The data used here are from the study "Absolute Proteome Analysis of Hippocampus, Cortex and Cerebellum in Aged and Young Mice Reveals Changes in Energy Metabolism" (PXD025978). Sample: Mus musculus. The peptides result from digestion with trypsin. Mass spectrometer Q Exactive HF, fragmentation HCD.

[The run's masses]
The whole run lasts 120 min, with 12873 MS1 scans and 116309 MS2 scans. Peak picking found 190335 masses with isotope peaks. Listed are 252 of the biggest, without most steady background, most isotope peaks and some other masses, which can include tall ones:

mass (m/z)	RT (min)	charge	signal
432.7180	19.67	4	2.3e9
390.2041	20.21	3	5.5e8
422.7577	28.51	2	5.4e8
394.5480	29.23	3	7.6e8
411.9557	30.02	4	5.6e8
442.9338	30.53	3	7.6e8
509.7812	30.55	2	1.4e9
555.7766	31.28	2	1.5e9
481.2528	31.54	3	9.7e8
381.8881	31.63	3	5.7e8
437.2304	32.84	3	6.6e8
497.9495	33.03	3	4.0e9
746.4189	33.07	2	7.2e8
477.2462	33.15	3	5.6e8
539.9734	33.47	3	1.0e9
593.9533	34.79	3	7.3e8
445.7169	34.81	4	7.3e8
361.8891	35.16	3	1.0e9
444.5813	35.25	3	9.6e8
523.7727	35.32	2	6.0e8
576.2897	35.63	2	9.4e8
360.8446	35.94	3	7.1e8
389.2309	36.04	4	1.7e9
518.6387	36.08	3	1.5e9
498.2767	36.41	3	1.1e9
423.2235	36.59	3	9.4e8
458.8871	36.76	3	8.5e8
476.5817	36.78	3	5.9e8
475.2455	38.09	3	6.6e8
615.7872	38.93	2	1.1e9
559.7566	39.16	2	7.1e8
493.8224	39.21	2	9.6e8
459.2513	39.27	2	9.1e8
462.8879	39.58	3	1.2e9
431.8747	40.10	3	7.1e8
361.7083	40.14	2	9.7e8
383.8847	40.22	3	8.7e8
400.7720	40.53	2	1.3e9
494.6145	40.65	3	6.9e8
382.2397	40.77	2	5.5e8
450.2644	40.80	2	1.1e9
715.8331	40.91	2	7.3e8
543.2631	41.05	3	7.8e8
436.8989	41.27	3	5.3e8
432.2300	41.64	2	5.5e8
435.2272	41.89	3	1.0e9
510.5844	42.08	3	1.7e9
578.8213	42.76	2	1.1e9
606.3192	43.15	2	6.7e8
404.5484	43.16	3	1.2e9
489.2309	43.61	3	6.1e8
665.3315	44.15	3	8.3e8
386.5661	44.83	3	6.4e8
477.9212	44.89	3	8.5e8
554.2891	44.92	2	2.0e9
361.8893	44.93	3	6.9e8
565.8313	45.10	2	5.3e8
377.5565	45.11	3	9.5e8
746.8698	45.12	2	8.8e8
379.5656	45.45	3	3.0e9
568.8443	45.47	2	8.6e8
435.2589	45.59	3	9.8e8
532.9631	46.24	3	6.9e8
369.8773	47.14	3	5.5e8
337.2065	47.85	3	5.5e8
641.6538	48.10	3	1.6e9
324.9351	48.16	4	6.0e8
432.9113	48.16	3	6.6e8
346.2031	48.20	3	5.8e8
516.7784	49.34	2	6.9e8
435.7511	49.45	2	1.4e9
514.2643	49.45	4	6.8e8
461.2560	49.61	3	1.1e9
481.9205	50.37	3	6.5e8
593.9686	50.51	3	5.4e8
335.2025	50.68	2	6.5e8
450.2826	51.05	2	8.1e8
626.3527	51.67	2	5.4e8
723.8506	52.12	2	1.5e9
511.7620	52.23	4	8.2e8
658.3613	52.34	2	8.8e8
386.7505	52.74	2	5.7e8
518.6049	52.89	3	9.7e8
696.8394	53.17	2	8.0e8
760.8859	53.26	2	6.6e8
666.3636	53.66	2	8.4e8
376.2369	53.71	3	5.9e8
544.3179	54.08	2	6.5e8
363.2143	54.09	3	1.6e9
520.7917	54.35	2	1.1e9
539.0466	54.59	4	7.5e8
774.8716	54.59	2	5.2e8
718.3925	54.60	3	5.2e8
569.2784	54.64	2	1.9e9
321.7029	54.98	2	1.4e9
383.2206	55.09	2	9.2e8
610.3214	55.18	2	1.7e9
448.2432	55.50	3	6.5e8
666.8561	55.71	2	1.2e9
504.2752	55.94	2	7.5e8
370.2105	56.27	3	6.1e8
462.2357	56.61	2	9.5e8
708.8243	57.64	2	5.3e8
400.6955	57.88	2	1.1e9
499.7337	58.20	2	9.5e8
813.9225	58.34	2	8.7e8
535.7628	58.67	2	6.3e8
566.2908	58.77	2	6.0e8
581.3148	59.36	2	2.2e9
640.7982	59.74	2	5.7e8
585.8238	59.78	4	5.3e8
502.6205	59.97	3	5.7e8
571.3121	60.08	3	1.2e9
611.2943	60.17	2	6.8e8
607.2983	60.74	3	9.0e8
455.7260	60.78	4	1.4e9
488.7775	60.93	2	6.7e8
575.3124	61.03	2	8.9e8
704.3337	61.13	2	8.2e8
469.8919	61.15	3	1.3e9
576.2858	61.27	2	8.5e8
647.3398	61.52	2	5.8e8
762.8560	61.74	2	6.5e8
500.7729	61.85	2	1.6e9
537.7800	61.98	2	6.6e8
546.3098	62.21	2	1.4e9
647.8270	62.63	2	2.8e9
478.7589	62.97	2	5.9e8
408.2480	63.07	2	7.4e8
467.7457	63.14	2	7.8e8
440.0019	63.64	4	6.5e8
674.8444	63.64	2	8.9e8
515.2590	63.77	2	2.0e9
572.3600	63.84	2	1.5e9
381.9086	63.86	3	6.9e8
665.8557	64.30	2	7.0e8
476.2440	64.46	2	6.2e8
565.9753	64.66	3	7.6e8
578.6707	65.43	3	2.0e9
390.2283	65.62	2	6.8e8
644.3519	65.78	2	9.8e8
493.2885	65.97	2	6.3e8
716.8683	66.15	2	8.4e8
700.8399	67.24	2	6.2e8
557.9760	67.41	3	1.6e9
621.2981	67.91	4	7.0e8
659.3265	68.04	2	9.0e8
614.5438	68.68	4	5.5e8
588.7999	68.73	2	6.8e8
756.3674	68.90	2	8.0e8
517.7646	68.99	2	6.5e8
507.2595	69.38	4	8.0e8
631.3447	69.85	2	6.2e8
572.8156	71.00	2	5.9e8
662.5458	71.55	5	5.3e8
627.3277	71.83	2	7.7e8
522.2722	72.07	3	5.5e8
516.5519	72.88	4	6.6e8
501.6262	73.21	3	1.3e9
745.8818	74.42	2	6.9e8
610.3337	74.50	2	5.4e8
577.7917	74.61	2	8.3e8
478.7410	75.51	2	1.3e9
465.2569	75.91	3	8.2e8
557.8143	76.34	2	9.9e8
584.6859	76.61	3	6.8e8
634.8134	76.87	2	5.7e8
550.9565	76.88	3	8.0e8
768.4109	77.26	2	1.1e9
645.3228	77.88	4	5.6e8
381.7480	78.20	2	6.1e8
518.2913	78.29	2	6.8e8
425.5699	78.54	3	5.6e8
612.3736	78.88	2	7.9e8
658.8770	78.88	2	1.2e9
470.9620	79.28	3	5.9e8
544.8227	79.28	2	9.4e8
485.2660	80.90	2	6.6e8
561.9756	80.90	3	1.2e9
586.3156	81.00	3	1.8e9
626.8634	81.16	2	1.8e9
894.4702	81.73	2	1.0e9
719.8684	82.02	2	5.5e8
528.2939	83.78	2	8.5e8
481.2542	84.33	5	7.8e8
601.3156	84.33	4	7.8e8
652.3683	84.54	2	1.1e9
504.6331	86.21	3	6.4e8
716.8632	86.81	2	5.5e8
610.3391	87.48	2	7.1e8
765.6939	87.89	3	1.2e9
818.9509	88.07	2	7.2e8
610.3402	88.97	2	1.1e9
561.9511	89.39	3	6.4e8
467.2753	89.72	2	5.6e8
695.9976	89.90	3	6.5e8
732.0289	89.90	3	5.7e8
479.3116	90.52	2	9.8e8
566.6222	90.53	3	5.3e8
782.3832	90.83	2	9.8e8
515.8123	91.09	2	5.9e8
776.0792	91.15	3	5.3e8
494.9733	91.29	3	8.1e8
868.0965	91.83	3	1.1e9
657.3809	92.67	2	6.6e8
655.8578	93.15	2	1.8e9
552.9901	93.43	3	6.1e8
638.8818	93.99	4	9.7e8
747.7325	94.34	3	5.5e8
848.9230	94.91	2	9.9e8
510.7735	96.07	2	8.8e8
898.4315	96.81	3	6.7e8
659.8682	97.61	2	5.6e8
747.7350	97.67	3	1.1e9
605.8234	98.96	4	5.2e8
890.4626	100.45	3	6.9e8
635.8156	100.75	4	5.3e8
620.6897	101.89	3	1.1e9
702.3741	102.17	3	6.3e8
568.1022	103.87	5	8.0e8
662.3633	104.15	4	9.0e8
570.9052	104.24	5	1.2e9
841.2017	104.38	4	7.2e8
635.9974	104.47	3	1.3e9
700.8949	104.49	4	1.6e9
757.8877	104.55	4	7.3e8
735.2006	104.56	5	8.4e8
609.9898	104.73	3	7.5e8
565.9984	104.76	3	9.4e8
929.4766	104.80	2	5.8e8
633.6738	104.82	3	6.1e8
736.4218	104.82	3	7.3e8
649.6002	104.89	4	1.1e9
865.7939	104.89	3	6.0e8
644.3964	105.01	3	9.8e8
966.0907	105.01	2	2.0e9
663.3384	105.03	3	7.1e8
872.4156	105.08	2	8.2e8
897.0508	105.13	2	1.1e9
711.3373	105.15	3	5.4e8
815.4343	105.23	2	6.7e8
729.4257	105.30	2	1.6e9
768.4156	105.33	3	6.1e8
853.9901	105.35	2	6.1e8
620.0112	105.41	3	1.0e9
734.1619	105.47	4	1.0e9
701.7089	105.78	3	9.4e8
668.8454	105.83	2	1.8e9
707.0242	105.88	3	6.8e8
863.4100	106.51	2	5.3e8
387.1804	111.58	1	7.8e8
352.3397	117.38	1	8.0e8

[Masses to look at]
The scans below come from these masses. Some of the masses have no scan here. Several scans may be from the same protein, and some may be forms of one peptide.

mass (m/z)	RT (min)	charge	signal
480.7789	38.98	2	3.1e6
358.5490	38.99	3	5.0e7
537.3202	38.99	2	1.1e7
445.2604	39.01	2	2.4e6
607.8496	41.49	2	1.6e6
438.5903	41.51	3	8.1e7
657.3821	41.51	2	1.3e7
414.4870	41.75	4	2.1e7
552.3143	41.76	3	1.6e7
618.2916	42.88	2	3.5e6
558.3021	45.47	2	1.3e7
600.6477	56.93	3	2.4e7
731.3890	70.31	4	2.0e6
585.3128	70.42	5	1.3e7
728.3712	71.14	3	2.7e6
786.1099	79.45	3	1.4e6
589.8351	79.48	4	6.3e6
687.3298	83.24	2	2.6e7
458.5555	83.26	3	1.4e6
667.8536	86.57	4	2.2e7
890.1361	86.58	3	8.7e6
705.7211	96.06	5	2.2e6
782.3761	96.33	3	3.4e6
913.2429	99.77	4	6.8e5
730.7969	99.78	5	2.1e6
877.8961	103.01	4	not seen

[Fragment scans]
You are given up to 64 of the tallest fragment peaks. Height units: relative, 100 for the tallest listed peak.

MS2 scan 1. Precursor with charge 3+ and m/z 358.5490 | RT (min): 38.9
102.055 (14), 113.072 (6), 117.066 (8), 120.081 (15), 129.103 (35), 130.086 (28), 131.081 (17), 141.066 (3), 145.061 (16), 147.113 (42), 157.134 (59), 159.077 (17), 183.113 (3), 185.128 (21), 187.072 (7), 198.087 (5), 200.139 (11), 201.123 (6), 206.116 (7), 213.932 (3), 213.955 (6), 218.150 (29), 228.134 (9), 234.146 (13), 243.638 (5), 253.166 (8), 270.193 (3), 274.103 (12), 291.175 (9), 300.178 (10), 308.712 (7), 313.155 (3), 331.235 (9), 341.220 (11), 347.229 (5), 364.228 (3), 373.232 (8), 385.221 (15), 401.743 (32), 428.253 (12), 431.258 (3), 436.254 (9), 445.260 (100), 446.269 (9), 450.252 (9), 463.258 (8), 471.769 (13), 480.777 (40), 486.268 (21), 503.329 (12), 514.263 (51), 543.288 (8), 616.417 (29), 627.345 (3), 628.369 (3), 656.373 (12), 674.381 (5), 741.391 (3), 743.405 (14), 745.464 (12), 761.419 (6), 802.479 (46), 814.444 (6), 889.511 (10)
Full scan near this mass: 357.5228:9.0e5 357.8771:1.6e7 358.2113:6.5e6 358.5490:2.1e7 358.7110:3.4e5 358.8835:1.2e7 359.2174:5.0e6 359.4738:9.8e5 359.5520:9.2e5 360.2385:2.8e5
Suggested sequence: LASGELRLSK (very strong)
Source protein: Immunoglobulin superfamily member 8 (Igsf8, Q8R366)
Ions assigned: 147.113 is y(1); 234.146 is y(2); 347.229 is y(3); 503.329 is y(4); 616.417 is y(5); 308.712 is y(5) 2+; 745.464 is y(6); 373.232 is y(6) 2+; 802.479 is y(7); 401.743 is y(7) 2+; 889.511 is y(8); 445.260 is y(8) 2+; 480.777 is y(9) 2+; 185.128 is b(2); 129.103 is y(1)-H2O; 130.086 is y(1)-NH3; 364.228 is y(6)-H2O 2+; 436.254 is y(8)-H2O 2+; 471.769 is y(9)-H2O 2+; 157.134 is a(2); 117.066 is int(SG-CO); 131.081 is int(AS-CO); 141.066 is int(AS-H2O); 145.061 is int(SG); 159.077 is int(AS); 183.113 is int(LS-H2O); 187.072 is int(GE); 201.123 is int(LS); 270.193 is int(LR); 274.103 is int(SGE); 102.055 is immonium E

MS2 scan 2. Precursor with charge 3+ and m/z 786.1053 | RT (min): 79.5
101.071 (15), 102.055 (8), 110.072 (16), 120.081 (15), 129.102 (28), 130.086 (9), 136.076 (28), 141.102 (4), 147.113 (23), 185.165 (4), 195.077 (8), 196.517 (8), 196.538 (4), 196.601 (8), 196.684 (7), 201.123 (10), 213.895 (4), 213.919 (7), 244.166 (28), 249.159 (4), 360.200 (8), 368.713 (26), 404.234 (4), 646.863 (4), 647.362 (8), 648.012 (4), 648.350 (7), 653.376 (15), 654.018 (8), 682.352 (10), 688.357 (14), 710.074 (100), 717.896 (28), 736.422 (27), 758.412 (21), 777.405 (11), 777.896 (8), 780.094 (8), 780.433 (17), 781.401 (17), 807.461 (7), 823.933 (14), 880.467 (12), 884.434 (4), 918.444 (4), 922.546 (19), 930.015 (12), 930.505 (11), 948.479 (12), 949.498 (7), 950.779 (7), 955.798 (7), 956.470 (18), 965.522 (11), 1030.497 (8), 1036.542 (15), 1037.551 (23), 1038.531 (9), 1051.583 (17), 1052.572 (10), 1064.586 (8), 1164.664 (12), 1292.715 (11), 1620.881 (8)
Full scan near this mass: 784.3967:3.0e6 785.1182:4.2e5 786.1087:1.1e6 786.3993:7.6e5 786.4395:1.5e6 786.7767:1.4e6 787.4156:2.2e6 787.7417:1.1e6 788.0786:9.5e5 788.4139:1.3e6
Suggested sequence: VELRVLPDELQVSAAPPGPRGR (strong)
Source protein: Immunoglobulin superfamily member 8 (Igsf8, Q8R366)
Ions assigned: 736.422 is y(7); 368.713 is y(7) 2+; 807.461 is y(8); 404.234 is y(8) 2+; 965.522 is y(10); 1064.586 is y(11); 653.376 is y(13) 2+; 717.896 is y(14) 2+; 823.933 is y(16) 2+; 880.467 is y(17) 2+; 930.015 is y(18) 2+; 710.074 is y(20) 3+; 922.546 is b(8); 1051.583 is b(9); 1164.664 is b(10); 1292.715 is b(11); 646.863 is b(11) 2+; 1620.881 is b(15); 360.200 is y(7)-NH3 2+; 201.123 is a(2); 780.094 is parent-H2O 3+; 780.433 is parent-NH3 3+; 101.071 is immonium Q; 102.055 is immonium E

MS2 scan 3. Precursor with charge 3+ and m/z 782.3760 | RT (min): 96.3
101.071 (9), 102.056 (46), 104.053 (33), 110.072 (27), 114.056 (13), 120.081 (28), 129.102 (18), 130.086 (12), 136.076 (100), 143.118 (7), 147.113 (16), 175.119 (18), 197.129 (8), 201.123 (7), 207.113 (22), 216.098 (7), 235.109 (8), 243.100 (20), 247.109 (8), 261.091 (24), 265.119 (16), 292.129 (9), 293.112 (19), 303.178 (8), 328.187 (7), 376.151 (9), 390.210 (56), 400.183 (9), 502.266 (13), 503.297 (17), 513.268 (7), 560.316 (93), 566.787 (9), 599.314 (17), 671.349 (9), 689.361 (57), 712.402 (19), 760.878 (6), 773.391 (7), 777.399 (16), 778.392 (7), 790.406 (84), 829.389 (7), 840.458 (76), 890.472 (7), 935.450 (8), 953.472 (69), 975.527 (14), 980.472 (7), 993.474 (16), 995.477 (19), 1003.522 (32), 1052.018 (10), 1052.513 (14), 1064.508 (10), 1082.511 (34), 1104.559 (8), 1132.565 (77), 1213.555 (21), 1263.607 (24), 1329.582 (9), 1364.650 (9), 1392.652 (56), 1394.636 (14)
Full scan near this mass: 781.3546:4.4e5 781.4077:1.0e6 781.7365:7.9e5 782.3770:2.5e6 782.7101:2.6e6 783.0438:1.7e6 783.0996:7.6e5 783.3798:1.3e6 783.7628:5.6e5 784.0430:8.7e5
Suggested sequence: (+42.01)-AEISRIQYEMEYTEGISQR (very strong)
Source protein: Mitochondrial fission factor (Mff, Q6PCP5)
Ions assigned: 175.119 is y(1); 303.178 is y(2); 390.210 is y(3); 503.297 is y(4); 560.316 is y(5); 689.361 is y(6); 790.406 is y(7); 953.472 is y(8); 1082.511 is y(9); 1213.555 is y(10); 995.477 is y(16) 2+; 1052.018 is y(17) 2+; 114.056 is b(1); 243.100 is b(2); 599.314 is b(5); 712.402 is b(6); 840.458 is b(7); 1003.522 is b(8); 502.266 is b(8) 2+; 1132.565 is b(9); 566.787 is b(9) 2+; 1263.607 is b(10); 1392.652 is b(11); 671.349 is y(6)-H2O; 773.391 is y(7)-NH3; 935.450 is y(8)-H2O; 1064.508 is y(9)-H2O; 328.187 is a(3); 975.527 is a(8); 1364.650 is a(11); 201.123 is int(IS); 216.098 is int(SQ); 247.109 is int(YT-H2O); 261.091 is int(EM); 265.119 is int(YT); 292.129 is int(QY); 293.112 is int(YE); 101.071 is immonium Q; 102.056 is immonium E; 104.053 is immonium M; 136.076 is immonium Y; 1052.513 is y(17) 2+ iso1

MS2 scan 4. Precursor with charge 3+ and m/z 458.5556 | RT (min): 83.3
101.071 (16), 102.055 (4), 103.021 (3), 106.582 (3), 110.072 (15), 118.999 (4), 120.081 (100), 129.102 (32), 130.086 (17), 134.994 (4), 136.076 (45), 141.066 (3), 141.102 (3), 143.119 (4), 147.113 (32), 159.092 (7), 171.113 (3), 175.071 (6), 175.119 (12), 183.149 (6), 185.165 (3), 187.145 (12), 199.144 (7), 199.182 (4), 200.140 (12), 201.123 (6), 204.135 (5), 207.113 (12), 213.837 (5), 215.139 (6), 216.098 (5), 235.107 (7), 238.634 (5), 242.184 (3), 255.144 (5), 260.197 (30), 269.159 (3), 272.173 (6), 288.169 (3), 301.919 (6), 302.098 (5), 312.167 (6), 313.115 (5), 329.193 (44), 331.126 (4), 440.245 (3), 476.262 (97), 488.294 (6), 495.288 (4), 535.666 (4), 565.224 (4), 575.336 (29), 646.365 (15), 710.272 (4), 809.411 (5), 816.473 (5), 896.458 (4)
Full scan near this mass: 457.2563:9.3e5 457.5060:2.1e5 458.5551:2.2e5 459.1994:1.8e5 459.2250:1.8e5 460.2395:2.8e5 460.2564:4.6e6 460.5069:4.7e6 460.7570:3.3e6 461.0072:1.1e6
Suggested sequence: DSQFSYAVFGPR (very strong)
Source protein: Immunoglobulin superfamily member 8 (Igsf8, Q8R366)
Ions assigned: 175.119 is y(1); 272.173 is y(2); 329.193 is y(3); 476.262 is y(4); 238.634 is y(4) 2+; 575.336 is y(5); 288.169 is y(5) 2+; 646.365 is y(6); 896.458 is y(8); 331.126 is b(3); 565.224 is b(5); 255.144 is y(2)-NH3; 312.167 is y(3)-NH3; 313.115 is b(3)-H2O; 710.272 is b(6)-H2O; 175.071 is a(2); 143.119 is int(AV-CO); 171.113 is int(AV); 207.113 is int(FS-CO); 216.098 is int(SQ); 235.107 is int(FS); 101.071 is immonium Q; 120.081 is immonium F; 136.076 is immonium Y

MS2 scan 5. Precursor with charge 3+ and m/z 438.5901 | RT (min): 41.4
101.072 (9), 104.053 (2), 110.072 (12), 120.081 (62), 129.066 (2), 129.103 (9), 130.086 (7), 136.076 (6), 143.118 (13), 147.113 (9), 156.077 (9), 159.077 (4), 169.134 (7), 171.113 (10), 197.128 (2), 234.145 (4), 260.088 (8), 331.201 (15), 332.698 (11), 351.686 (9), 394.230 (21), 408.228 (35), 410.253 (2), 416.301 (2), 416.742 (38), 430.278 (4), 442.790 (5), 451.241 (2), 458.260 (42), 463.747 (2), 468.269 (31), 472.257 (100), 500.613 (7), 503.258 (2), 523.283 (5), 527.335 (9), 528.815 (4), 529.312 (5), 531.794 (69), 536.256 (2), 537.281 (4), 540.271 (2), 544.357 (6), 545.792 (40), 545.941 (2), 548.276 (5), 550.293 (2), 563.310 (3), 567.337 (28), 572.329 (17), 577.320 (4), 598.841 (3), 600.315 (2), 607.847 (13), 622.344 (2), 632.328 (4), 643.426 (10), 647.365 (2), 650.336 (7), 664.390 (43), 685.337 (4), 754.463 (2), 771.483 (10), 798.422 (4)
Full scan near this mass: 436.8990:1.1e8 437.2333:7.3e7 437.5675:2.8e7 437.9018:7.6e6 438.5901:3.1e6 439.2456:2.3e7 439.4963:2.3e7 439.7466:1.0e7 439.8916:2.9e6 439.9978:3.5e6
Suggested sequence: VASGDLQVQRLK (strong)
Source protein: Immunoglobulin superfamily member 8 (Igsf8, Q8R366)
Ions assigned: 147.113 is y(1); 416.301 is y(3); 544.357 is y(4); 643.426 is y(5); 771.483 is y(6); 442.790 is y(7) 2+; 528.815 is y(9) 2+; 572.329 is y(10) 2+; 607.847 is y(11) 2+; 171.113 is b(2); 129.103 is y(1)-H2O; 130.086 is y(1)-NH3; 527.335 is y(4)-NH3; 754.463 is y(6)-NH3; 598.841 is y(11)-H2O 2+; 143.118 is a(2); 101.072 is immonium Q

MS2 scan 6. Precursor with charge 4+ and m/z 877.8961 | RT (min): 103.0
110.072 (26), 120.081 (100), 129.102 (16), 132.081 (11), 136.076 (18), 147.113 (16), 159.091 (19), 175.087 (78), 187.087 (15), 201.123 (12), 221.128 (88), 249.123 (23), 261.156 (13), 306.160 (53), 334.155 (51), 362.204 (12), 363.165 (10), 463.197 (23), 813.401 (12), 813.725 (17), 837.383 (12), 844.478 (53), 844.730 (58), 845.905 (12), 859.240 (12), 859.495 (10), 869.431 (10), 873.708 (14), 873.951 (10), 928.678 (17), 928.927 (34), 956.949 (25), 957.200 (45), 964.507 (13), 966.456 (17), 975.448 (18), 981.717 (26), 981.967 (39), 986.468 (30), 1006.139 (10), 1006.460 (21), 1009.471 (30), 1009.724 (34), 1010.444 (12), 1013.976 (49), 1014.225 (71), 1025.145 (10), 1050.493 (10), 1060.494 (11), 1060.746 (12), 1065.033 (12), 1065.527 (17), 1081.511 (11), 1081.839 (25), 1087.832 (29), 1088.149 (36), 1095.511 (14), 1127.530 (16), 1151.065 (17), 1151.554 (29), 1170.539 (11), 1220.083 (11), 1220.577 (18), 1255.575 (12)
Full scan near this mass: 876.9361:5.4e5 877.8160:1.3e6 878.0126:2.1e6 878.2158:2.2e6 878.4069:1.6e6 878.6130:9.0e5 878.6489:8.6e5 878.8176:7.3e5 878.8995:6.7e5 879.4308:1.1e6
Suggested sequence: TFNMDEYVGLPRDHPESYHSFMWNNFFK (weak)
Source protein: Glucosamine-6-phosphate deaminase 1 (Gnpda1, O88958), if the peptide is right
Ions assigned: 147.113 is y(1); 221.128 is y(3) 2+; 986.468 is y(7); 249.123 is b(2); 363.165 is b(3); 129.102 is y(1)-H2O; 110.072 is immonium H; 120.081 is immonium F; 136.076 is immonium Y; 159.091 is immonium W

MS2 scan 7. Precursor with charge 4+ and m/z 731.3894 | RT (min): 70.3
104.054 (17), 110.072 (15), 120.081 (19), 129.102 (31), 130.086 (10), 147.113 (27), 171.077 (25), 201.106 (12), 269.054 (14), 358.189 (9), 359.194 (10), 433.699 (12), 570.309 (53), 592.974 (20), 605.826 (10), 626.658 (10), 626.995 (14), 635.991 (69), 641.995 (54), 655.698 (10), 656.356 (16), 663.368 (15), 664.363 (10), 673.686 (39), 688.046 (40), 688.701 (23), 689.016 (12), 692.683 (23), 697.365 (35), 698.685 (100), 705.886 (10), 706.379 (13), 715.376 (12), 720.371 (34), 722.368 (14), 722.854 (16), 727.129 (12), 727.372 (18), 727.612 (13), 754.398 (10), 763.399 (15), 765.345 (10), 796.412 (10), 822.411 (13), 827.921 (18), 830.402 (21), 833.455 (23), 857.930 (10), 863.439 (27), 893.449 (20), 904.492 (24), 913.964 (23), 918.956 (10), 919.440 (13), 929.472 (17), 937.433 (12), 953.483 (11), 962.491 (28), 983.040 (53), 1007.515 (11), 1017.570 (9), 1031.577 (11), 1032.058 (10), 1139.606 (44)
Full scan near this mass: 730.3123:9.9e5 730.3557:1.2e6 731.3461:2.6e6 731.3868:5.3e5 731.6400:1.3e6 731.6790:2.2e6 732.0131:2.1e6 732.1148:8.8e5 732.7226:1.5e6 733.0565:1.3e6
Suggested sequence: GRQAATSPSRLTVHEGQELALGCLAQTK (strong)
Source protein: Immunoglobulin superfamily member 8 (Igsf8, Q8R366)
Ions assigned: 147.113 is y(1); 720.371 is y(7); 833.455 is y(8); 904.492 is y(9); 1017.570 is y(10); 663.368 is b(13) 2+; 796.412 is b(15) 2+; 592.974 is b(17) 3+; 953.483 is b(18) 2+; 635.991 is b(18) 3+; 673.686 is b(19) 3+; 697.365 is b(20) 3+; 129.102 is y(1)-H2O; 130.086 is y(1)-NH3; 359.194 is y(3)-NH3; 722.368 is y(14)-NH3 2+; 727.129 is parent-NH3 4+; 110.072 is immonium H

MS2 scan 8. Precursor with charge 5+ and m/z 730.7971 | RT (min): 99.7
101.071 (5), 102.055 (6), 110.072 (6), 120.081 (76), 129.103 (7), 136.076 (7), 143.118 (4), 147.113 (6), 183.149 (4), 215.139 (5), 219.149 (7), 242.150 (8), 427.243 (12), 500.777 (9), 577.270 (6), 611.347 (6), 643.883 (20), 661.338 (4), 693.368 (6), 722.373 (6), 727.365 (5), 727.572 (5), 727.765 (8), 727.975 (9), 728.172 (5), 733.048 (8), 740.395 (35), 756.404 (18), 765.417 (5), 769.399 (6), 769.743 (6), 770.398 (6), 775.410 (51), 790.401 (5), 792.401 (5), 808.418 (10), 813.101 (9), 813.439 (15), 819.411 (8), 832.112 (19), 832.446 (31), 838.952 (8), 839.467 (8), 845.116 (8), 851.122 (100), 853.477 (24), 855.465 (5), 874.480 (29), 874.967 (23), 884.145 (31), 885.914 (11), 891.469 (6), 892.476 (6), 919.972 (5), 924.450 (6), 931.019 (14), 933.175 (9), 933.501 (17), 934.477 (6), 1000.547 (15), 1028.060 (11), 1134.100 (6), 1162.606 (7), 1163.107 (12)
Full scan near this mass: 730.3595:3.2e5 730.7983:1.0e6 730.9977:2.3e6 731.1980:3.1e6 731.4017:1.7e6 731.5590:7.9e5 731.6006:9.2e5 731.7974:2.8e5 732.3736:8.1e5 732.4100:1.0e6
Suggested sequence: IQAAGGIELFVGGIGPDGHIAFNEPGSSLVSRTRVK (strong)
Source protein: Glucosamine-6-phosphate deaminase 1 (Gnpda1, O88958)
Ions assigned: 147.113 is y(1); 643.883 is y(12) 2+; 765.417 is y(14) 2+; 838.952 is y(15) 2+; 874.480 is y(16) 2+; 931.019 is y(17) 2+; 1028.060 is y(19) 2+; 1134.100 is y(21) 2+; 756.404 is y(21) 3+; 1162.606 is y(22) 2+; 775.410 is y(22) 3+; 813.101 is y(23) 3+; 832.112 is y(24) 3+; 851.122 is y(25) 3+; 884.145 is y(26) 3+; 933.175 is y(27) 3+; 242.150 is b(2); 611.347 is b(7); 740.395 is b(8); 853.477 is b(9); 1000.547 is b(10); 129.103 is y(1)-H2O; 101.071 is immonium Q; 102.055 is immonium E; 110.072 is immonium H; 120.081 is immonium F; 813.439 is y(23) 3+ iso1; 832.446 is y(24) 3+ iso1; 1163.107 is y(22) 2+ iso1

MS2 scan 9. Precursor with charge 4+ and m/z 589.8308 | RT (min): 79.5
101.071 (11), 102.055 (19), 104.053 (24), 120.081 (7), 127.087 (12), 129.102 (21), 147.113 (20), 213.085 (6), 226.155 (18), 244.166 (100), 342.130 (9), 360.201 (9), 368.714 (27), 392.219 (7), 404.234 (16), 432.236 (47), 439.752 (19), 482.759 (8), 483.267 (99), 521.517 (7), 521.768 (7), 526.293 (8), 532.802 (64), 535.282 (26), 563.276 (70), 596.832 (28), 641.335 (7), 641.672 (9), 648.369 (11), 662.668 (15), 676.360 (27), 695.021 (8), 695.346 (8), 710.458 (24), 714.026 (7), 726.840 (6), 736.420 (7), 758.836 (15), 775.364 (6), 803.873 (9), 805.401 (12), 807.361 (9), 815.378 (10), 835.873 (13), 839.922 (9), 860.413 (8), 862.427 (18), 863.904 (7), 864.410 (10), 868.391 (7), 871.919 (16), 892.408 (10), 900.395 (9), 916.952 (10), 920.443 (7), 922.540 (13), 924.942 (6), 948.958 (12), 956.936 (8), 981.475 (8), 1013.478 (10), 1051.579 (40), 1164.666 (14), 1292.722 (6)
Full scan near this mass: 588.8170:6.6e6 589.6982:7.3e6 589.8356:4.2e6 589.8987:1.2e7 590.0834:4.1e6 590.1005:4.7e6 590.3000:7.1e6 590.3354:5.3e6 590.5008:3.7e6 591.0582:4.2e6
Same neutral mass as scan 2, in a different charge state and at about the same time. Recurring here: scan 2's b(8), b(9), b(10), b(11), y(7), y(7) 2+ and y(8) 2+.
Suggested sequence: VELRVLPDELQVSAAPPGPRGR (strong)
Source protein: Immunoglobulin superfamily member 8 (Igsf8, Q8R366)
Ions assigned: 736.420 is y(7); 368.714 is y(7) 2+; 404.234 is y(8) 2+; 439.752 is y(9) 2+; 483.267 is y(10) 2+; 532.802 is y(11) 2+; 596.832 is y(12) 2+; 710.458 is b(6); 922.540 is b(8); 1051.579 is b(9); 526.293 is b(9) 2+; 1164.666 is b(10); 1292.722 is b(11); 360.201 is y(7)-NH3 2+; 342.130 is int(PDE); 101.071 is immonium Q; 102.055 is immonium E

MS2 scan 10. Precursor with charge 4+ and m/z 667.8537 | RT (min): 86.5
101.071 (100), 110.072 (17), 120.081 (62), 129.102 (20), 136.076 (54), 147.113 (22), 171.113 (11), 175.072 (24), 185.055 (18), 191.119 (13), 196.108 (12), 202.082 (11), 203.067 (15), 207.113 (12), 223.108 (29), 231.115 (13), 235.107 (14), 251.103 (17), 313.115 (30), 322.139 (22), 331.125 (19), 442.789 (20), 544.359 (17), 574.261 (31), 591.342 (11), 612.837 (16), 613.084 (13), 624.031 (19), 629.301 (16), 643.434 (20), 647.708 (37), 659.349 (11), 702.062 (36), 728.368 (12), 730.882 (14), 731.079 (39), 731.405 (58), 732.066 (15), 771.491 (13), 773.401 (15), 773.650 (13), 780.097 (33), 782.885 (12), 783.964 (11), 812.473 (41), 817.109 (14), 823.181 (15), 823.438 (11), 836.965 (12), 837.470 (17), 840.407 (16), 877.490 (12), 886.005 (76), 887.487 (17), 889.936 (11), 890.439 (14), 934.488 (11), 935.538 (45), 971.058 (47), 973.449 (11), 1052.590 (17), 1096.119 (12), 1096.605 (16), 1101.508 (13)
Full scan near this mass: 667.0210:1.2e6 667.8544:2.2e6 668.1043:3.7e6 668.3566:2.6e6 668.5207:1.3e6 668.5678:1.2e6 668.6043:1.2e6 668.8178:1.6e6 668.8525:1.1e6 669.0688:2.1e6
Against scan 4, the neutral mass is about 1294.74 Da heavier. Recurring here: that scan's b(3). Moved by the same mass, divided by the ion's charge: that scan's y(4) 2+ to 886.005 (y(16) 2+ here), y(5) 2+ to 935.538 (y(17) 2+ here).
Suggested sequence: DSQFSYAVFGPRVASGDLQVQRLK (very strong)
Source protein: Immunoglobulin superfamily member 8 (Igsf8, Q8R366)
Ions assigned: 147.113 is y(1); 544.359 is y(4); 643.434 is y(5); 771.491 is y(6); 442.789 is y(7) 2+; 783.964 is y(14) 2+; 812.473 is y(15) 2+; 886.005 is y(16) 2+; 935.538 is y(17) 2+; 624.031 is y(17) 3+; 971.058 is y(18) 2+; 647.708 is y(18) 3+; 1052.590 is y(19) 2+; 702.062 is y(19) 3+; 1096.119 is y(20) 2+; 731.079 is y(20) 3+; 780.097 is y(21) 3+; 203.067 is b(2); 331.125 is b(3); 129.102 is y(1)-H2O; 877.490 is y(16)-NH3 2+; 185.055 is b(2)-H2O; 313.115 is b(3)-H2O; 175.072 is a(2); 171.113 is int(AV); 207.113 is int(FS-CO); 223.108 is int(SY-CO); 235.107 is int(FS); 251.103 is int(SY); 322.139 is int(SYA); 101.071 is immonium Q; 120.081 is immonium F; 136.076 is immonium Y
Further peaks fit a co-eluting peptide: HSSVYPTQEELEAVQNMVSHTER (4+), giving 574.261 is b(5); 629.301 is y(5); 728.368 is y(6); 973.449 is y(8); 1101.508 is y(9)

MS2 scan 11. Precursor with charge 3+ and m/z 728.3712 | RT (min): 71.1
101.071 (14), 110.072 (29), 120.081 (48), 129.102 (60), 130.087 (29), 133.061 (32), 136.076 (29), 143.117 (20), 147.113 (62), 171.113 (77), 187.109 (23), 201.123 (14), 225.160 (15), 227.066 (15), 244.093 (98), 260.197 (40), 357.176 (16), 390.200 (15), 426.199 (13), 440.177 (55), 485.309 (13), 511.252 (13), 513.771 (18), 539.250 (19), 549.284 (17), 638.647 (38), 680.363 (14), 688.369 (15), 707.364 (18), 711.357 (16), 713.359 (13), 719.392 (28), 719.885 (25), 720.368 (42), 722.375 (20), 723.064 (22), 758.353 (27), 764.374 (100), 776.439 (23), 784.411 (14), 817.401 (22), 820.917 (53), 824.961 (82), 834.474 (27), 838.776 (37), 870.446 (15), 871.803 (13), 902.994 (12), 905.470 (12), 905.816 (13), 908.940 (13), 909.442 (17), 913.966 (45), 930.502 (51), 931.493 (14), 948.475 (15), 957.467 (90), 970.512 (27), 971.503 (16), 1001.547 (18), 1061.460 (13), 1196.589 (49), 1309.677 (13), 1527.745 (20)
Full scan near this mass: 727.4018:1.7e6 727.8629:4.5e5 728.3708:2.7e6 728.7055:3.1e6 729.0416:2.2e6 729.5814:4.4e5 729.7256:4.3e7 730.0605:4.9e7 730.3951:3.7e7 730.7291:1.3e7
Suggested sequence: DQISVLPNEQDLAREEAQK (strong)
Source protein: C-Jun-amino-terminal kinase-interacting protein 4 (Spag9, Q58A65)
Ions assigned: 147.113 is y(1); 1527.745 is y(13); 764.374 is y(13) 2+; 820.917 is y(14) 2+; 870.446 is y(15) 2+; 913.966 is y(16) 2+; 970.512 is y(17) 2+; 244.093 is b(2); 357.176 is b(3); 129.102 is y(1)-H2O; 130.087 is y(1)-NH3; 227.066 is b(2)-NH3; 426.199 is b(4)-H2O; 101.071 is immonium Q

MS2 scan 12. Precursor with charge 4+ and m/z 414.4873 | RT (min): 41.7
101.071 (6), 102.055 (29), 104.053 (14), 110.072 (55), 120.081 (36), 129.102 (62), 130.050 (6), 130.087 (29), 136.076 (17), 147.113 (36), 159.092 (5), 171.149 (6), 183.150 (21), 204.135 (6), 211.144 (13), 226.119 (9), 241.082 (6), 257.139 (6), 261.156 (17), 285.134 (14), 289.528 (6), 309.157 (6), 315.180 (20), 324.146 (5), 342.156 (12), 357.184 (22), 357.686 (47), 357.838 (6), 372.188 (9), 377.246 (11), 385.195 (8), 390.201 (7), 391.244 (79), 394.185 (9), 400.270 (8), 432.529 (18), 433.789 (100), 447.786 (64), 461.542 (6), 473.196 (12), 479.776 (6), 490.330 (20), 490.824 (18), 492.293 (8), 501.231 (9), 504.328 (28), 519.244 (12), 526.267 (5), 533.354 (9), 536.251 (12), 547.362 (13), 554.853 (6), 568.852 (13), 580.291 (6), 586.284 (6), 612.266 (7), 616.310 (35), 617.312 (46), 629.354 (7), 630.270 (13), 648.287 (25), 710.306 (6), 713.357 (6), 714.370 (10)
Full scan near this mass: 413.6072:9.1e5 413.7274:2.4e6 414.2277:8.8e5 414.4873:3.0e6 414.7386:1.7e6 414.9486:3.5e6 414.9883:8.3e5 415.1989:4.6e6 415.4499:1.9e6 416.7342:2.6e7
Suggested sequence: LNRRLQLLEEENK (very strong)
Source protein: Mitochondrial fission factor (Mff, Q6PCP5)
Ions assigned: 147.113 is y(1); 261.156 is y(2); 390.201 is y(3); 519.244 is y(4); 648.287 is y(5); 391.244 is b(6) 2+; 447.786 is b(7) 2+; 504.328 is b(8) 2+; 568.852 is b(9) 2+; 129.102 is y(1)-H2O; 130.087 is y(1)-NH3; 372.188 is y(3)-H2O; 501.231 is y(4)-H2O; 630.270 is y(5)-H2O; 101.071 is immonium Q; 102.055 is immonium E

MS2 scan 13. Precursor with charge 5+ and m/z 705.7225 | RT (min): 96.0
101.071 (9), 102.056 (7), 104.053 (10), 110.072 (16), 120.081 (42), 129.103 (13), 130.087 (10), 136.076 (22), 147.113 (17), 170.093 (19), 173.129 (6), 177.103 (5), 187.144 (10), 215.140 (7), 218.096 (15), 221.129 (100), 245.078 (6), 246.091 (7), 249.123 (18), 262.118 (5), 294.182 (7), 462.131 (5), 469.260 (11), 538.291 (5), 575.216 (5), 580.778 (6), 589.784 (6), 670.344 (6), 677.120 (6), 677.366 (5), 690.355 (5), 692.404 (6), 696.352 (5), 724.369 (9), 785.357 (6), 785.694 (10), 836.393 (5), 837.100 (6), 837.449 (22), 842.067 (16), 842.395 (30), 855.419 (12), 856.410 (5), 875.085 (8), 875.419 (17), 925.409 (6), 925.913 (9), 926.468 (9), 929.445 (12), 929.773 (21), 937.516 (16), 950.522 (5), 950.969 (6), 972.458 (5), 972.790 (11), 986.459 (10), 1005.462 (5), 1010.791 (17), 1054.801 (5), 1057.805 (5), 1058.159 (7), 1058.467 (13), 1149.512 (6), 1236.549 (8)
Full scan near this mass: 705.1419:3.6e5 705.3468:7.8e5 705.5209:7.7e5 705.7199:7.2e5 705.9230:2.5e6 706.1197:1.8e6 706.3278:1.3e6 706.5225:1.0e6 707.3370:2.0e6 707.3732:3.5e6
Suggested sequence: TFNMDEYVGLPRNHPESYHSYMWNNFFK selected as M+1 (strong)
Source protein: Glucosamine-6-phosphate deaminase 2 (Gnpda2, Q9CRC9)
Ions assigned: 147.113 is y(1); 294.182 is y(2); 221.129 is y(3) 2+; 855.419 is y(6); 986.459 is y(7); 1149.512 is y(8); 1236.549 is y(9); 925.409 is y(14) 2+; 785.357 is y(18) 3+; 842.067 is y(20) 3+; 875.085 is y(21) 3+; 929.445 is y(22) 3+; 972.458 is y(23) 3+; 1010.791 is y(24) 3+; 249.123 is b(2); 129.103 is y(1)-H2O; 130.087 is y(1)-NH3; 218.096 is int(NM-CO); 245.078 is int(DE); 246.091 is int(NM); 262.118 is int(FN); 102.056 is immonium E; 104.053 is immonium M; 110.072 is immonium H; 120.081 is immonium F; 136.076 is immonium Y; 785.694 is y(18) 3+ iso1; 842.395 is y(20) 3+ iso1; 875.419 is y(21) 3+ iso1; 925.913 is y(14) 2+ iso1; 929.773 is y(22) 3+ iso1; 972.790 is y(23) 3+ iso1

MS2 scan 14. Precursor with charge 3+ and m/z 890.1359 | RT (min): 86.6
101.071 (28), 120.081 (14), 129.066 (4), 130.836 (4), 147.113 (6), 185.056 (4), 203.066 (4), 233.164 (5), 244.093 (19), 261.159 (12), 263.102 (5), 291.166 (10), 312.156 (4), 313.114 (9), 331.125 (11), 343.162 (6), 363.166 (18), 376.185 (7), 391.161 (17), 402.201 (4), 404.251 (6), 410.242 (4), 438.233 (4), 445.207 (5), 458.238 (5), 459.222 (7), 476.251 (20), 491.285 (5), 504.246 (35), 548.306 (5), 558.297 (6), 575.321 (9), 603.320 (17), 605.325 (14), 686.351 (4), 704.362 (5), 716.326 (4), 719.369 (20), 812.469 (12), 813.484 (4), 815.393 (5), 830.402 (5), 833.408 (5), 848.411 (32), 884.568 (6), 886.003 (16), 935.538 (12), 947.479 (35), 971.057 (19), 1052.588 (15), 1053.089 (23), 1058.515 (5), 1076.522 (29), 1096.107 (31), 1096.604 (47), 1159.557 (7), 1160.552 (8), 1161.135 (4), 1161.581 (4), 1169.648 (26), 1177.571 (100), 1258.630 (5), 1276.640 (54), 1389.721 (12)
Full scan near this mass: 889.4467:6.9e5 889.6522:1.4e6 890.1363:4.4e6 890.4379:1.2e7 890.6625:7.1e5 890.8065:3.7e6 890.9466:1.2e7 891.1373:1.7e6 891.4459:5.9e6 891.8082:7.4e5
The same neutral mass as scan 10, in a different charge state and at about the same time. Recurring here: that scan's b(3), y(1), y(15) 2+, y(16) 2+, y(17) 2+, y(18) 2+, y(19) 2+ and y(20) 2+.
Suggested sequence: DSQFSYAVFGPRVASGDLQVQRLK (strong)
Source protein: Immunoglobulin superfamily member 8 (Igsf8, Q8R366)
Ions assigned: 147.113 is y(1); 884.568 is y(7); 812.469 is y(15) 2+; 886.003 is y(16) 2+; 935.538 is y(17) 2+; 971.057 is y(18) 2+; 1052.588 is y(19) 2+; 1096.107 is y(20) 2+; 1169.648 is y(21) 2+; 203.066 is b(2); 331.125 is b(3); 1161.135 is y(21)-NH3 2+; 185.056 is b(2)-H2O; 313.114 is b(3)-H2O; 363.166 is int(SQF); 101.071 is immonium Q; 120.081 is immonium F; 1053.089 is y(19) 2+ iso1; 1096.604 is y(20) 2+ iso1
Further peaks fit a co-eluting peptide: GADFLVTEVENGGSLGSK (2+), giving 129.066 is b(2); 244.093 is b(3); 291.166 is y(3); 391.161 is b(4); 404.251 is y(4); 491.285 is y(5); 504.246 is b(5); 548.306 is y(6); 605.325 is y(7); 704.362 is b(7); 719.369 is y(8); 833.408 is b(8); 848.411 is y(9); 947.479 is y(10); 1076.522 is y(11); 1177.571 is y(12); 1276.640 is y(13); 1389.721 is y(14)

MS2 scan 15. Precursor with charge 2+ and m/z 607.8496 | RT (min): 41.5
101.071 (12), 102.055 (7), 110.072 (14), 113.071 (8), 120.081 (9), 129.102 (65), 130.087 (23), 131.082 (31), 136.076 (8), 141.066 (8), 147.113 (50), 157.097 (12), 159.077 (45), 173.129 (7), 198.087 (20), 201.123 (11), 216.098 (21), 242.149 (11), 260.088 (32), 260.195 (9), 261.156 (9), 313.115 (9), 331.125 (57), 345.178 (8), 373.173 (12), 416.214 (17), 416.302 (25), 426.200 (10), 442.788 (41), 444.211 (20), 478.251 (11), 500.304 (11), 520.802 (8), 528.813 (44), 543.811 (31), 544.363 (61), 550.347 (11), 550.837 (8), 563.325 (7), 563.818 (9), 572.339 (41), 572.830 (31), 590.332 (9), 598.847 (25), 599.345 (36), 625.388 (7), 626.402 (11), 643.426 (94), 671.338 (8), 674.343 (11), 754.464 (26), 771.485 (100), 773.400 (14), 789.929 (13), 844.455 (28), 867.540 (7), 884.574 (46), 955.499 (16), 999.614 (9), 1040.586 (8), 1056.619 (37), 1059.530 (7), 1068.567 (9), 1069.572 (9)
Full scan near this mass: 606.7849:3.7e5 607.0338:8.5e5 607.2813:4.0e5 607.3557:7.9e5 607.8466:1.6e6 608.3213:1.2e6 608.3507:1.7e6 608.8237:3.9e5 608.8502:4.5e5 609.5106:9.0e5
Compared with scan 5, the neutral mass is about 99.06 Da lighter. The peaks in common include scan 5's y(1), y(3), y(4), y(5), y(6), y(7) 2+ and y(9) 2+.
Suggested sequence: ASGDLQVQRLK (very strong)
Source protein: Immunoglobulin superfamily member 8 (Igsf8, Q8R366)
Ions assigned: 147.113 is y(1); 260.195 is y(2); 416.302 is y(3); 544.363 is y(4); 643.426 is y(5); 771.485 is y(6); 884.574 is y(7); 442.788 is y(7) 2+; 500.304 is y(8) 2+; 1056.619 is y(9); 528.813 is y(9) 2+; 159.077 is b(2); 216.098 is b(3); 331.125 is b(4); 444.211 is b(5); 671.338 is b(7); 955.499 is b(9); 478.251 is b(9) 2+; 129.102 is y(1)-H2O; 130.087 is y(1)-NH3; 626.402 is y(5)-NH3; 754.464 is y(6)-NH3; 867.540 is y(7)-NH3; 563.325 is y(10)-H2O 2+; 563.818 is y(10)-NH3 2+; 141.066 is b(2)-H2O; 198.087 is b(3)-H2O; 313.115 is b(4)-H2O; 426.200 is b(5)-H2O; 131.082 is a(2); 416.214 is a(5); 598.847 is parent-H2O 2+; 242.149 is int(LQ); 260.088 is int(SGD); 373.173 is int(SGDL); 101.071 is immonium Q; 599.345 is parent-H2O 2+ iso1

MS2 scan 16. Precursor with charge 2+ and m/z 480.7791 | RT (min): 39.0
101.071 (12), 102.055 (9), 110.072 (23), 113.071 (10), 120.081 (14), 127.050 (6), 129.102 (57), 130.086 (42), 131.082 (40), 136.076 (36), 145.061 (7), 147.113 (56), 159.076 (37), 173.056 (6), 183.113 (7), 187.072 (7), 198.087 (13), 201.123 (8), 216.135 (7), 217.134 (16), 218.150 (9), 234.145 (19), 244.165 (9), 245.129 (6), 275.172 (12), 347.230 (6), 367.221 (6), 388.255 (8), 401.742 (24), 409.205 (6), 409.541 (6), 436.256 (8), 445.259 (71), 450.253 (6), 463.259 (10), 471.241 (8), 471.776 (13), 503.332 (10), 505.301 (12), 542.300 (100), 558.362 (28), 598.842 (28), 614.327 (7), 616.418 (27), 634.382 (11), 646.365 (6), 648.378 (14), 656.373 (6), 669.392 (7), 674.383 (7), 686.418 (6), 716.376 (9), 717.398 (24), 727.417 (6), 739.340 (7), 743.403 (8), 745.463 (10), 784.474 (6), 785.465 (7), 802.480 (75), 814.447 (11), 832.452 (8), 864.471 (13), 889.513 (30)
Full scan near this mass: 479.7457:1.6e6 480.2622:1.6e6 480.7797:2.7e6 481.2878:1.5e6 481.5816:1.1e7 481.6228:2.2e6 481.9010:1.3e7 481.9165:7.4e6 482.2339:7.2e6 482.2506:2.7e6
Compared with scan 1, this peptide measures about 113.08 Da lighter. The two peak together, so the shorter may have broken off the longer in the ion source. Recurring here: scan 1's y(3), y(4), y(5), y(6), y(7), y(7) 2+, y(8) and y(8) 2+.
Suggested sequence: ASGELRLSK (very strong)
Source protein: Immunoglobulin superfamily member 8 (Igsf8, Q8R366)
Ions assigned: 147.113 is y(1); 234.145 is y(2); 347.230 is y(3); 503.332 is y(4); 616.418 is y(5); 745.463 is y(6); 802.480 is y(7); 401.742 is y(7) 2+; 889.513 is y(8); 445.259 is y(8) 2+; 159.076 is b(2); 614.327 is b(6); 727.417 is b(7); 814.447 is b(8); 129.102 is y(1)-H2O; 130.086 is y(1)-NH3; 216.135 is y(2)-H2O; 784.474 is y(7)-H2O; 436.256 is y(8)-H2O 2+; 198.087 is b(3)-H2O; 131.082 is a(2); 471.776 is parent-H2O 2+; 127.050 is int(SG-H2O); 145.061 is int(SG); 183.113 is int(LS-H2O); 187.072 is int(GE); 201.123 is int(LS); 102.055 is immonium E

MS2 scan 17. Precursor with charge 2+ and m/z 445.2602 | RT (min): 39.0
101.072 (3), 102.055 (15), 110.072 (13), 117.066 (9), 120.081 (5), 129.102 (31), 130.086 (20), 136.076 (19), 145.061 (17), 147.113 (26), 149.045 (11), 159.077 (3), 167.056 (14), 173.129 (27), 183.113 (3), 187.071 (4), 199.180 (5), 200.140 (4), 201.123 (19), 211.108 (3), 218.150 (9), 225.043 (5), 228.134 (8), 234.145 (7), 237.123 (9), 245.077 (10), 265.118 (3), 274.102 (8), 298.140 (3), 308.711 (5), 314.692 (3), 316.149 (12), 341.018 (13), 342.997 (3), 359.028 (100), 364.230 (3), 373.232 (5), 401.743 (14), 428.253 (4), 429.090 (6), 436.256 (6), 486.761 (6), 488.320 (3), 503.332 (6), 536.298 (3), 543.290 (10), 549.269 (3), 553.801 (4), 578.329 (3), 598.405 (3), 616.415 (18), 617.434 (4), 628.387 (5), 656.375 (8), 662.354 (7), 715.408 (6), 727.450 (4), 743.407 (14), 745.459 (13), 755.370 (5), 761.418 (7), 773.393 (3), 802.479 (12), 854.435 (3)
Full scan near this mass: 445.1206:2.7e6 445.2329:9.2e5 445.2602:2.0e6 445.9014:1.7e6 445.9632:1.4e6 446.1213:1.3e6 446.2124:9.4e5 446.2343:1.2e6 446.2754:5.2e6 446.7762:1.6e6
Relative to scan 16, this peptide measures about 71.04 Da lighter. The two peak together, so the shorter may have broken off the longer in the ion source. Recurring here: that scan's y(1), y(2), y(4), y(5), y(6), y(7) and y(7) 2+. Shifted by that mass: that scan's b(6) to 543.290 (b(5) here), b(7) to 656.375 (b(6) here), b(8) to 743.407 (b(7) here).
Suggested sequence: SGELRLSK (very strong)
Source protein: Immunoglobulin superfamily member 8 (Igsf8, Q8R366)
Ions assigned: 147.113 is y(1); 234.145 is y(2); 503.332 is y(4); 616.415 is y(5); 308.711 is y(5) 2+; 745.459 is y(6); 373.232 is y(6) 2+; 802.479 is y(7); 401.743 is y(7) 2+; 145.061 is b(2); 274.102 is b(3); 543.290 is b(5); 656.375 is b(6); 743.407 is b(7); 129.102 is y(1)-H2O; 130.086 is y(1)-NH3; 598.405 is y(5)-H2O; 727.450 is y(6)-H2O; 364.230 is y(6)-H2O 2+; 117.066 is a(2); 715.408 is a(7); 436.256 is parent-H2O 2+; 102.055 is immonium E

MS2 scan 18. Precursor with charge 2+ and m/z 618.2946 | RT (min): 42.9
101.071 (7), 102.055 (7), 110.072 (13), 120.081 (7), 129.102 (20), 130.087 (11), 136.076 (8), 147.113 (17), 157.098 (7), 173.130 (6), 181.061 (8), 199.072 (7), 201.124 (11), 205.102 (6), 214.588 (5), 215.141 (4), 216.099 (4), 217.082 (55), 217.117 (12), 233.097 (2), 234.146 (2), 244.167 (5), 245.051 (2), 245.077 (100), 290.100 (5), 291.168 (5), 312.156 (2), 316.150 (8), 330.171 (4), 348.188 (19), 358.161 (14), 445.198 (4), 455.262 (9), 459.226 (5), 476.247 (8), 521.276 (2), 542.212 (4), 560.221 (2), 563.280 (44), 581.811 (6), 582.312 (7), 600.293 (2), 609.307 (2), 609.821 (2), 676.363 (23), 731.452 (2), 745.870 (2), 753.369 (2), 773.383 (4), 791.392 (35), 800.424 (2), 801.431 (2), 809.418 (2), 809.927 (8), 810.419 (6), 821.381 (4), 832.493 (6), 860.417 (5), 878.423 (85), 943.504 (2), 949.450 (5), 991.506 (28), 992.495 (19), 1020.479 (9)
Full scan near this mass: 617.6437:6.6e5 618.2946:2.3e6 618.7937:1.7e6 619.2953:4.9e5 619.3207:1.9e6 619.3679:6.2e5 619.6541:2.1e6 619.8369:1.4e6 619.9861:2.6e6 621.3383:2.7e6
Suggested sequence: DELSDISQGGSK (very strong)
Source protein: C-Jun-amino-terminal kinase-interacting protein 4 (Spag9, Q58A65)
Ions assigned: 147.113 is y(1); 234.146 is y(2); 291.168 is y(3); 348.188 is y(4); 476.247 is y(5); 563.280 is y(6); 676.363 is y(7); 791.392 is y(8); 878.423 is y(9); 991.506 is y(10); 245.077 is b(2); 358.161 is b(3); 445.198 is b(4); 560.221 is b(5); 129.102 is y(1)-H2O; 130.087 is y(1)-NH3; 217.117 is y(2)-NH3; 773.383 is y(8)-H2O; 860.417 is y(9)-H2O; 542.212 is b(5)-H2O; 217.082 is a(2); 173.130 is int(LS-CO); 201.124 is int(LS); 216.099 is int(SQ); 316.150 is int(LSD); 101.071 is immonium Q; 102.055 is immonium E

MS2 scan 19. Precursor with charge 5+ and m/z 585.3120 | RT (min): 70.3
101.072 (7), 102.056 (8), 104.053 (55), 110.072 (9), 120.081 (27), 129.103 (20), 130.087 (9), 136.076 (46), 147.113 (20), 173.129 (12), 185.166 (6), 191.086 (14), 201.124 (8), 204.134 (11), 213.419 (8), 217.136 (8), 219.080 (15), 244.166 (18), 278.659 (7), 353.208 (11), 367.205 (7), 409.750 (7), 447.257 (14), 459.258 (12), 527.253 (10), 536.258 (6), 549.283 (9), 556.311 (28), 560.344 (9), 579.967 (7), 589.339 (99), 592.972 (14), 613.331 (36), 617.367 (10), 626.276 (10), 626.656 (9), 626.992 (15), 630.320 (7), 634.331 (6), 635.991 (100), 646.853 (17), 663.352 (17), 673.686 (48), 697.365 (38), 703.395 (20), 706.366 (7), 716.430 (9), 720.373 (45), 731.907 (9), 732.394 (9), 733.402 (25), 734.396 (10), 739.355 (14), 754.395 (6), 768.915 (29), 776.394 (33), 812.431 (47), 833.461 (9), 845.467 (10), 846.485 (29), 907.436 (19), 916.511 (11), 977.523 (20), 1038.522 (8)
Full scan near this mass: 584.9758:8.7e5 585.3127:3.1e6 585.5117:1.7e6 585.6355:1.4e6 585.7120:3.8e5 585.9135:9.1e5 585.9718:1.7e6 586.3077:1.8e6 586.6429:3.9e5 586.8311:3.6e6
Same neutral mass as scan 7, in a different charge state and at about the same time. Recurring here: that scan's b(17) 3+, b(18) 3+, b(19) 3+, b(20) 3+, y(1), y(7) and y(8).
Suggested sequence: GRQAATSPSRLTVHEGQELALGCLAQTK (strong)
Source protein: Immunoglobulin superfamily member 8 (Igsf8, Q8R366)
Ions assigned: 147.113 is y(1); 447.257 is y(4); 560.344 is y(5); 663.352 is y(6); 720.373 is y(7); 833.461 is y(8); 731.907 is b(14) 2+; 592.972 is b(17) 3+; 635.991 is b(18) 3+; 673.686 is b(19) 3+; 697.365 is b(20) 3+; 129.103 is y(1)-H2O; 130.087 is y(1)-NH3; 101.072 is immonium Q; 102.056 is immonium E; 110.072 is immonium H

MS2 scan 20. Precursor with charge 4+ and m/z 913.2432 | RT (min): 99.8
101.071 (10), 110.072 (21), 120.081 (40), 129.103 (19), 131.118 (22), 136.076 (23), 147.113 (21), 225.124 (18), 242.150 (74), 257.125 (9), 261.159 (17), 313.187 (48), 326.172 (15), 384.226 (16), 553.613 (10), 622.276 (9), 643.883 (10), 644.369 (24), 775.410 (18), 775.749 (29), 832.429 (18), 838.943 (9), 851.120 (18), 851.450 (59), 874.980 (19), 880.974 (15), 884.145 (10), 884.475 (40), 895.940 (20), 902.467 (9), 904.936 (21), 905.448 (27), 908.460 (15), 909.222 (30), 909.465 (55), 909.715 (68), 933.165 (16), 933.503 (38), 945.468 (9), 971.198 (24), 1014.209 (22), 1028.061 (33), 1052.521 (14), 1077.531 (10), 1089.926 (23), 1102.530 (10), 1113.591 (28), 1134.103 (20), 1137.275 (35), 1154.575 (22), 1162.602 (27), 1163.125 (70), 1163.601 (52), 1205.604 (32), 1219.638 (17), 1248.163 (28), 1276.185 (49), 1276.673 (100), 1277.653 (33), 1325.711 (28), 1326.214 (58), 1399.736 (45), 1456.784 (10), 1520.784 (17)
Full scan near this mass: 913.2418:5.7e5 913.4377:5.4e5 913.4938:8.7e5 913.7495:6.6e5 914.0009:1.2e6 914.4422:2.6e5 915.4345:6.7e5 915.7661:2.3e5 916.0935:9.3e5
The same neutral mass as scan 8, at another charge and at about the same time. Shared peaks include scan 8's y(12) 2+, y(19) 2+, y(21) 2+, y(22) 2+, y(22) 3+, y(25) 3+, y(26) 3+ and y(27) 3+.
Suggested sequence: IQAAGGIELFVGGIGPDGHIAFNEPGSSLVSRTRVK (strong)
Source protein: Glucosamine-6-phosphate deaminase 1 (Gnpda1, O88958)
Ions assigned: 147.113 is y(1); 643.883 is y(12) 2+; 1028.061 is y(19) 2+; 1134.103 is y(21) 2+; 1162.602 is y(22) 2+; 775.410 is y(22) 3+; 1276.185 is y(25) 2+; 851.120 is y(25) 3+; 1325.711 is y(26) 2+; 884.145 is y(26) 3+; 933.165 is y(27) 3+; 242.150 is b(2); 313.187 is b(3); 384.226 is b(4); 129.103 is y(1)-H2O; 225.124 is b(2)-NH3; 257.125 is int(AAGG); 101.071 is immonium Q; 110.072 is immonium H; 120.081 is immonium F; 775.749 is y(22) 3+ iso1; 933.503 is y(27) 3+ iso1; 1326.214 is y(26) 2+ iso1

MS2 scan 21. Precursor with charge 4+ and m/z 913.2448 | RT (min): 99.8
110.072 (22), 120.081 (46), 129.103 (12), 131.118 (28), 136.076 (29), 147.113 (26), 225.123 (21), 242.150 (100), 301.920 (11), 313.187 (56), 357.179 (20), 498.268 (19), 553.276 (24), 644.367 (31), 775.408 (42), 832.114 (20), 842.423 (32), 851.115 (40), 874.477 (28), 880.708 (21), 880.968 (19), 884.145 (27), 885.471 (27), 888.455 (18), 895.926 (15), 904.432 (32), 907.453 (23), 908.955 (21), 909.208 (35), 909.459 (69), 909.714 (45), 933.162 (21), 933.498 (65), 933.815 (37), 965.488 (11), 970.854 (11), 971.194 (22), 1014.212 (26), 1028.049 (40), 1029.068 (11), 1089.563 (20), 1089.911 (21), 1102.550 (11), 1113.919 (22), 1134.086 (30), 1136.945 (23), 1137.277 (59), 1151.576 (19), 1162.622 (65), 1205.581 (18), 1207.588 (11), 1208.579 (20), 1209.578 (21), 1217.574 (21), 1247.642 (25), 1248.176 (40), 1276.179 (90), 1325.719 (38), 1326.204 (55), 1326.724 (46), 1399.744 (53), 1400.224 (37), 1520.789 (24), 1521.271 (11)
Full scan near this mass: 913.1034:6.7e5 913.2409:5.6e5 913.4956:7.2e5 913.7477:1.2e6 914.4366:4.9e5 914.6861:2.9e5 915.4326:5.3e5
Same neutral mass as scan 8, in a different charge state and at about the same time. The peaks in common include that scan's y(19) 2+, y(21) 2+, y(22) 2+, y(22) 3+, y(24) 3+, y(25) 3+, y(26) 3+ and y(27) 3+.
Suggested sequence: IQAAGGIELFVGGIGPDGHIAFNEPGSSLVSRTRVK (strong)
Source protein: Glucosamine-6-phosphate deaminase 1 (Gnpda1, O88958)
Ions assigned: 147.113 is y(1); 874.477 is y(16) 2+; 1028.049 is y(19) 2+; 1134.086 is y(21) 2+; 1162.622 is y(22) 2+; 775.408 is y(22) 3+; 1247.642 is y(24) 2+; 832.114 is y(24) 3+; 1276.179 is y(25) 2+; 851.115 is y(25) 3+; 1325.719 is y(26) 2+; 884.145 is y(26) 3+; 933.162 is y(27) 3+; 970.854 is y(28) 3+; 1089.563 is y(32) 3+; 1136.945 is y(34) 3+; 242.150 is b(2); 313.187 is b(3); 498.268 is b(6); 1326.724 is b(14); 129.103 is y(1)-H2O; 225.123 is b(2)-NH3; 357.179 is int(GGIE); 110.072 is immonium H; 120.081 is immonium F; 933.498 is y(27) 3+ iso1; 971.194 is y(28) 3+ iso1; 1137.277 is y(34) 3+ iso1

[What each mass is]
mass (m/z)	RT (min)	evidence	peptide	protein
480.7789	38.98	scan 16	ASGELRLSK	Igsf8
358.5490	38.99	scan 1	LASGELRLSK	Igsf8
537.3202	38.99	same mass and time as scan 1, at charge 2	LASGELRLSK	Igsf8
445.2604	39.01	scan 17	SGELRLSK	Igsf8
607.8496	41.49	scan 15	ASGDLQVQRLK	Igsf8
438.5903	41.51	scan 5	VASGDLQVQRLK	Igsf8
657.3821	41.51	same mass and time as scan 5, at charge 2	VASGDLQVQRLK	Igsf8
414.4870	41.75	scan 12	LNRRLQLLEEENK	Mff
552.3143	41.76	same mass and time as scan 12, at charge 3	LNRRLQLLEEENK	Mff
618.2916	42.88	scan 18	DELSDISQGGSK	Spag9
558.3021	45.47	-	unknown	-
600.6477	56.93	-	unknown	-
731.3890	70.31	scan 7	GRQAATSPSRLTVHEGQELALGCLAQTK	Igsf8
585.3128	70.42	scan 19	GRQAATSPSRLTVHEGQELALGCLAQTK	Igsf8
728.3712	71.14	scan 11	DQISVLPNEQDLAREEAQK	Spag9
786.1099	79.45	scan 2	VELRVLPDELQVSAAPPGPRGR	Igsf8
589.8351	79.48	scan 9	VELRVLPDELQVSAAPPGPRGR	Igsf8
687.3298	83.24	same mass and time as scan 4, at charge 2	DSQFSYAVFGPR	Igsf8
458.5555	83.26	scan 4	DSQFSYAVFGPR	Igsf8
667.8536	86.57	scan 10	DSQFSYAVFGPRVASGDLQVQRLK	Igsf8
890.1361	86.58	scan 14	DSQFSYAVFGPRVASGDLQVQRLK	Igsf8
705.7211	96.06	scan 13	TFNMDEYVGLPRNHPESYHSYMWNNFFK selected as M+1	Gnpda2
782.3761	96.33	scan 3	(+42.01)-AEISRIQYEMEYTEGISQR	Mff
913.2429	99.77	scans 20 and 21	IQAAGGIELFVGGIGPDGHIAFNEPGSSLVSRTRVK	Gnpda1
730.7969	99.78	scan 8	IQAAGGIELFVGGIGPDGHIAFNEPGSSLVSRTRVK	Gnpda1
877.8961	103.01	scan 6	TFNMDEYVGLPRDHPESYHSFMWNNFFK (uncertain)	Gnpda1, if the peptide is right

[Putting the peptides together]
- Scans 1, 2, 4, 5, 7, 9, 10, 14, 15, 16, 17 and 19: 9 peptides of Immunoglobulin superfamily member 8 (Igsf8, Q8R366). These scans cover residues 81-104, 142-189 and 236-245 of its 611 residues.
- Scans 3 and 12: 2 peptides of Mitochondrial fission factor (Mff, Q6PCP5). These scans cover residues 2-20 and 252-264 of its 291 residues.
- Scans 11 and 18: 2 peptides of C-Jun-amino-terminal kinase-interacting protein 4 (Spag9, Q58A65). These scans cover residues 262-273 and 946-964 of its 1321 residues.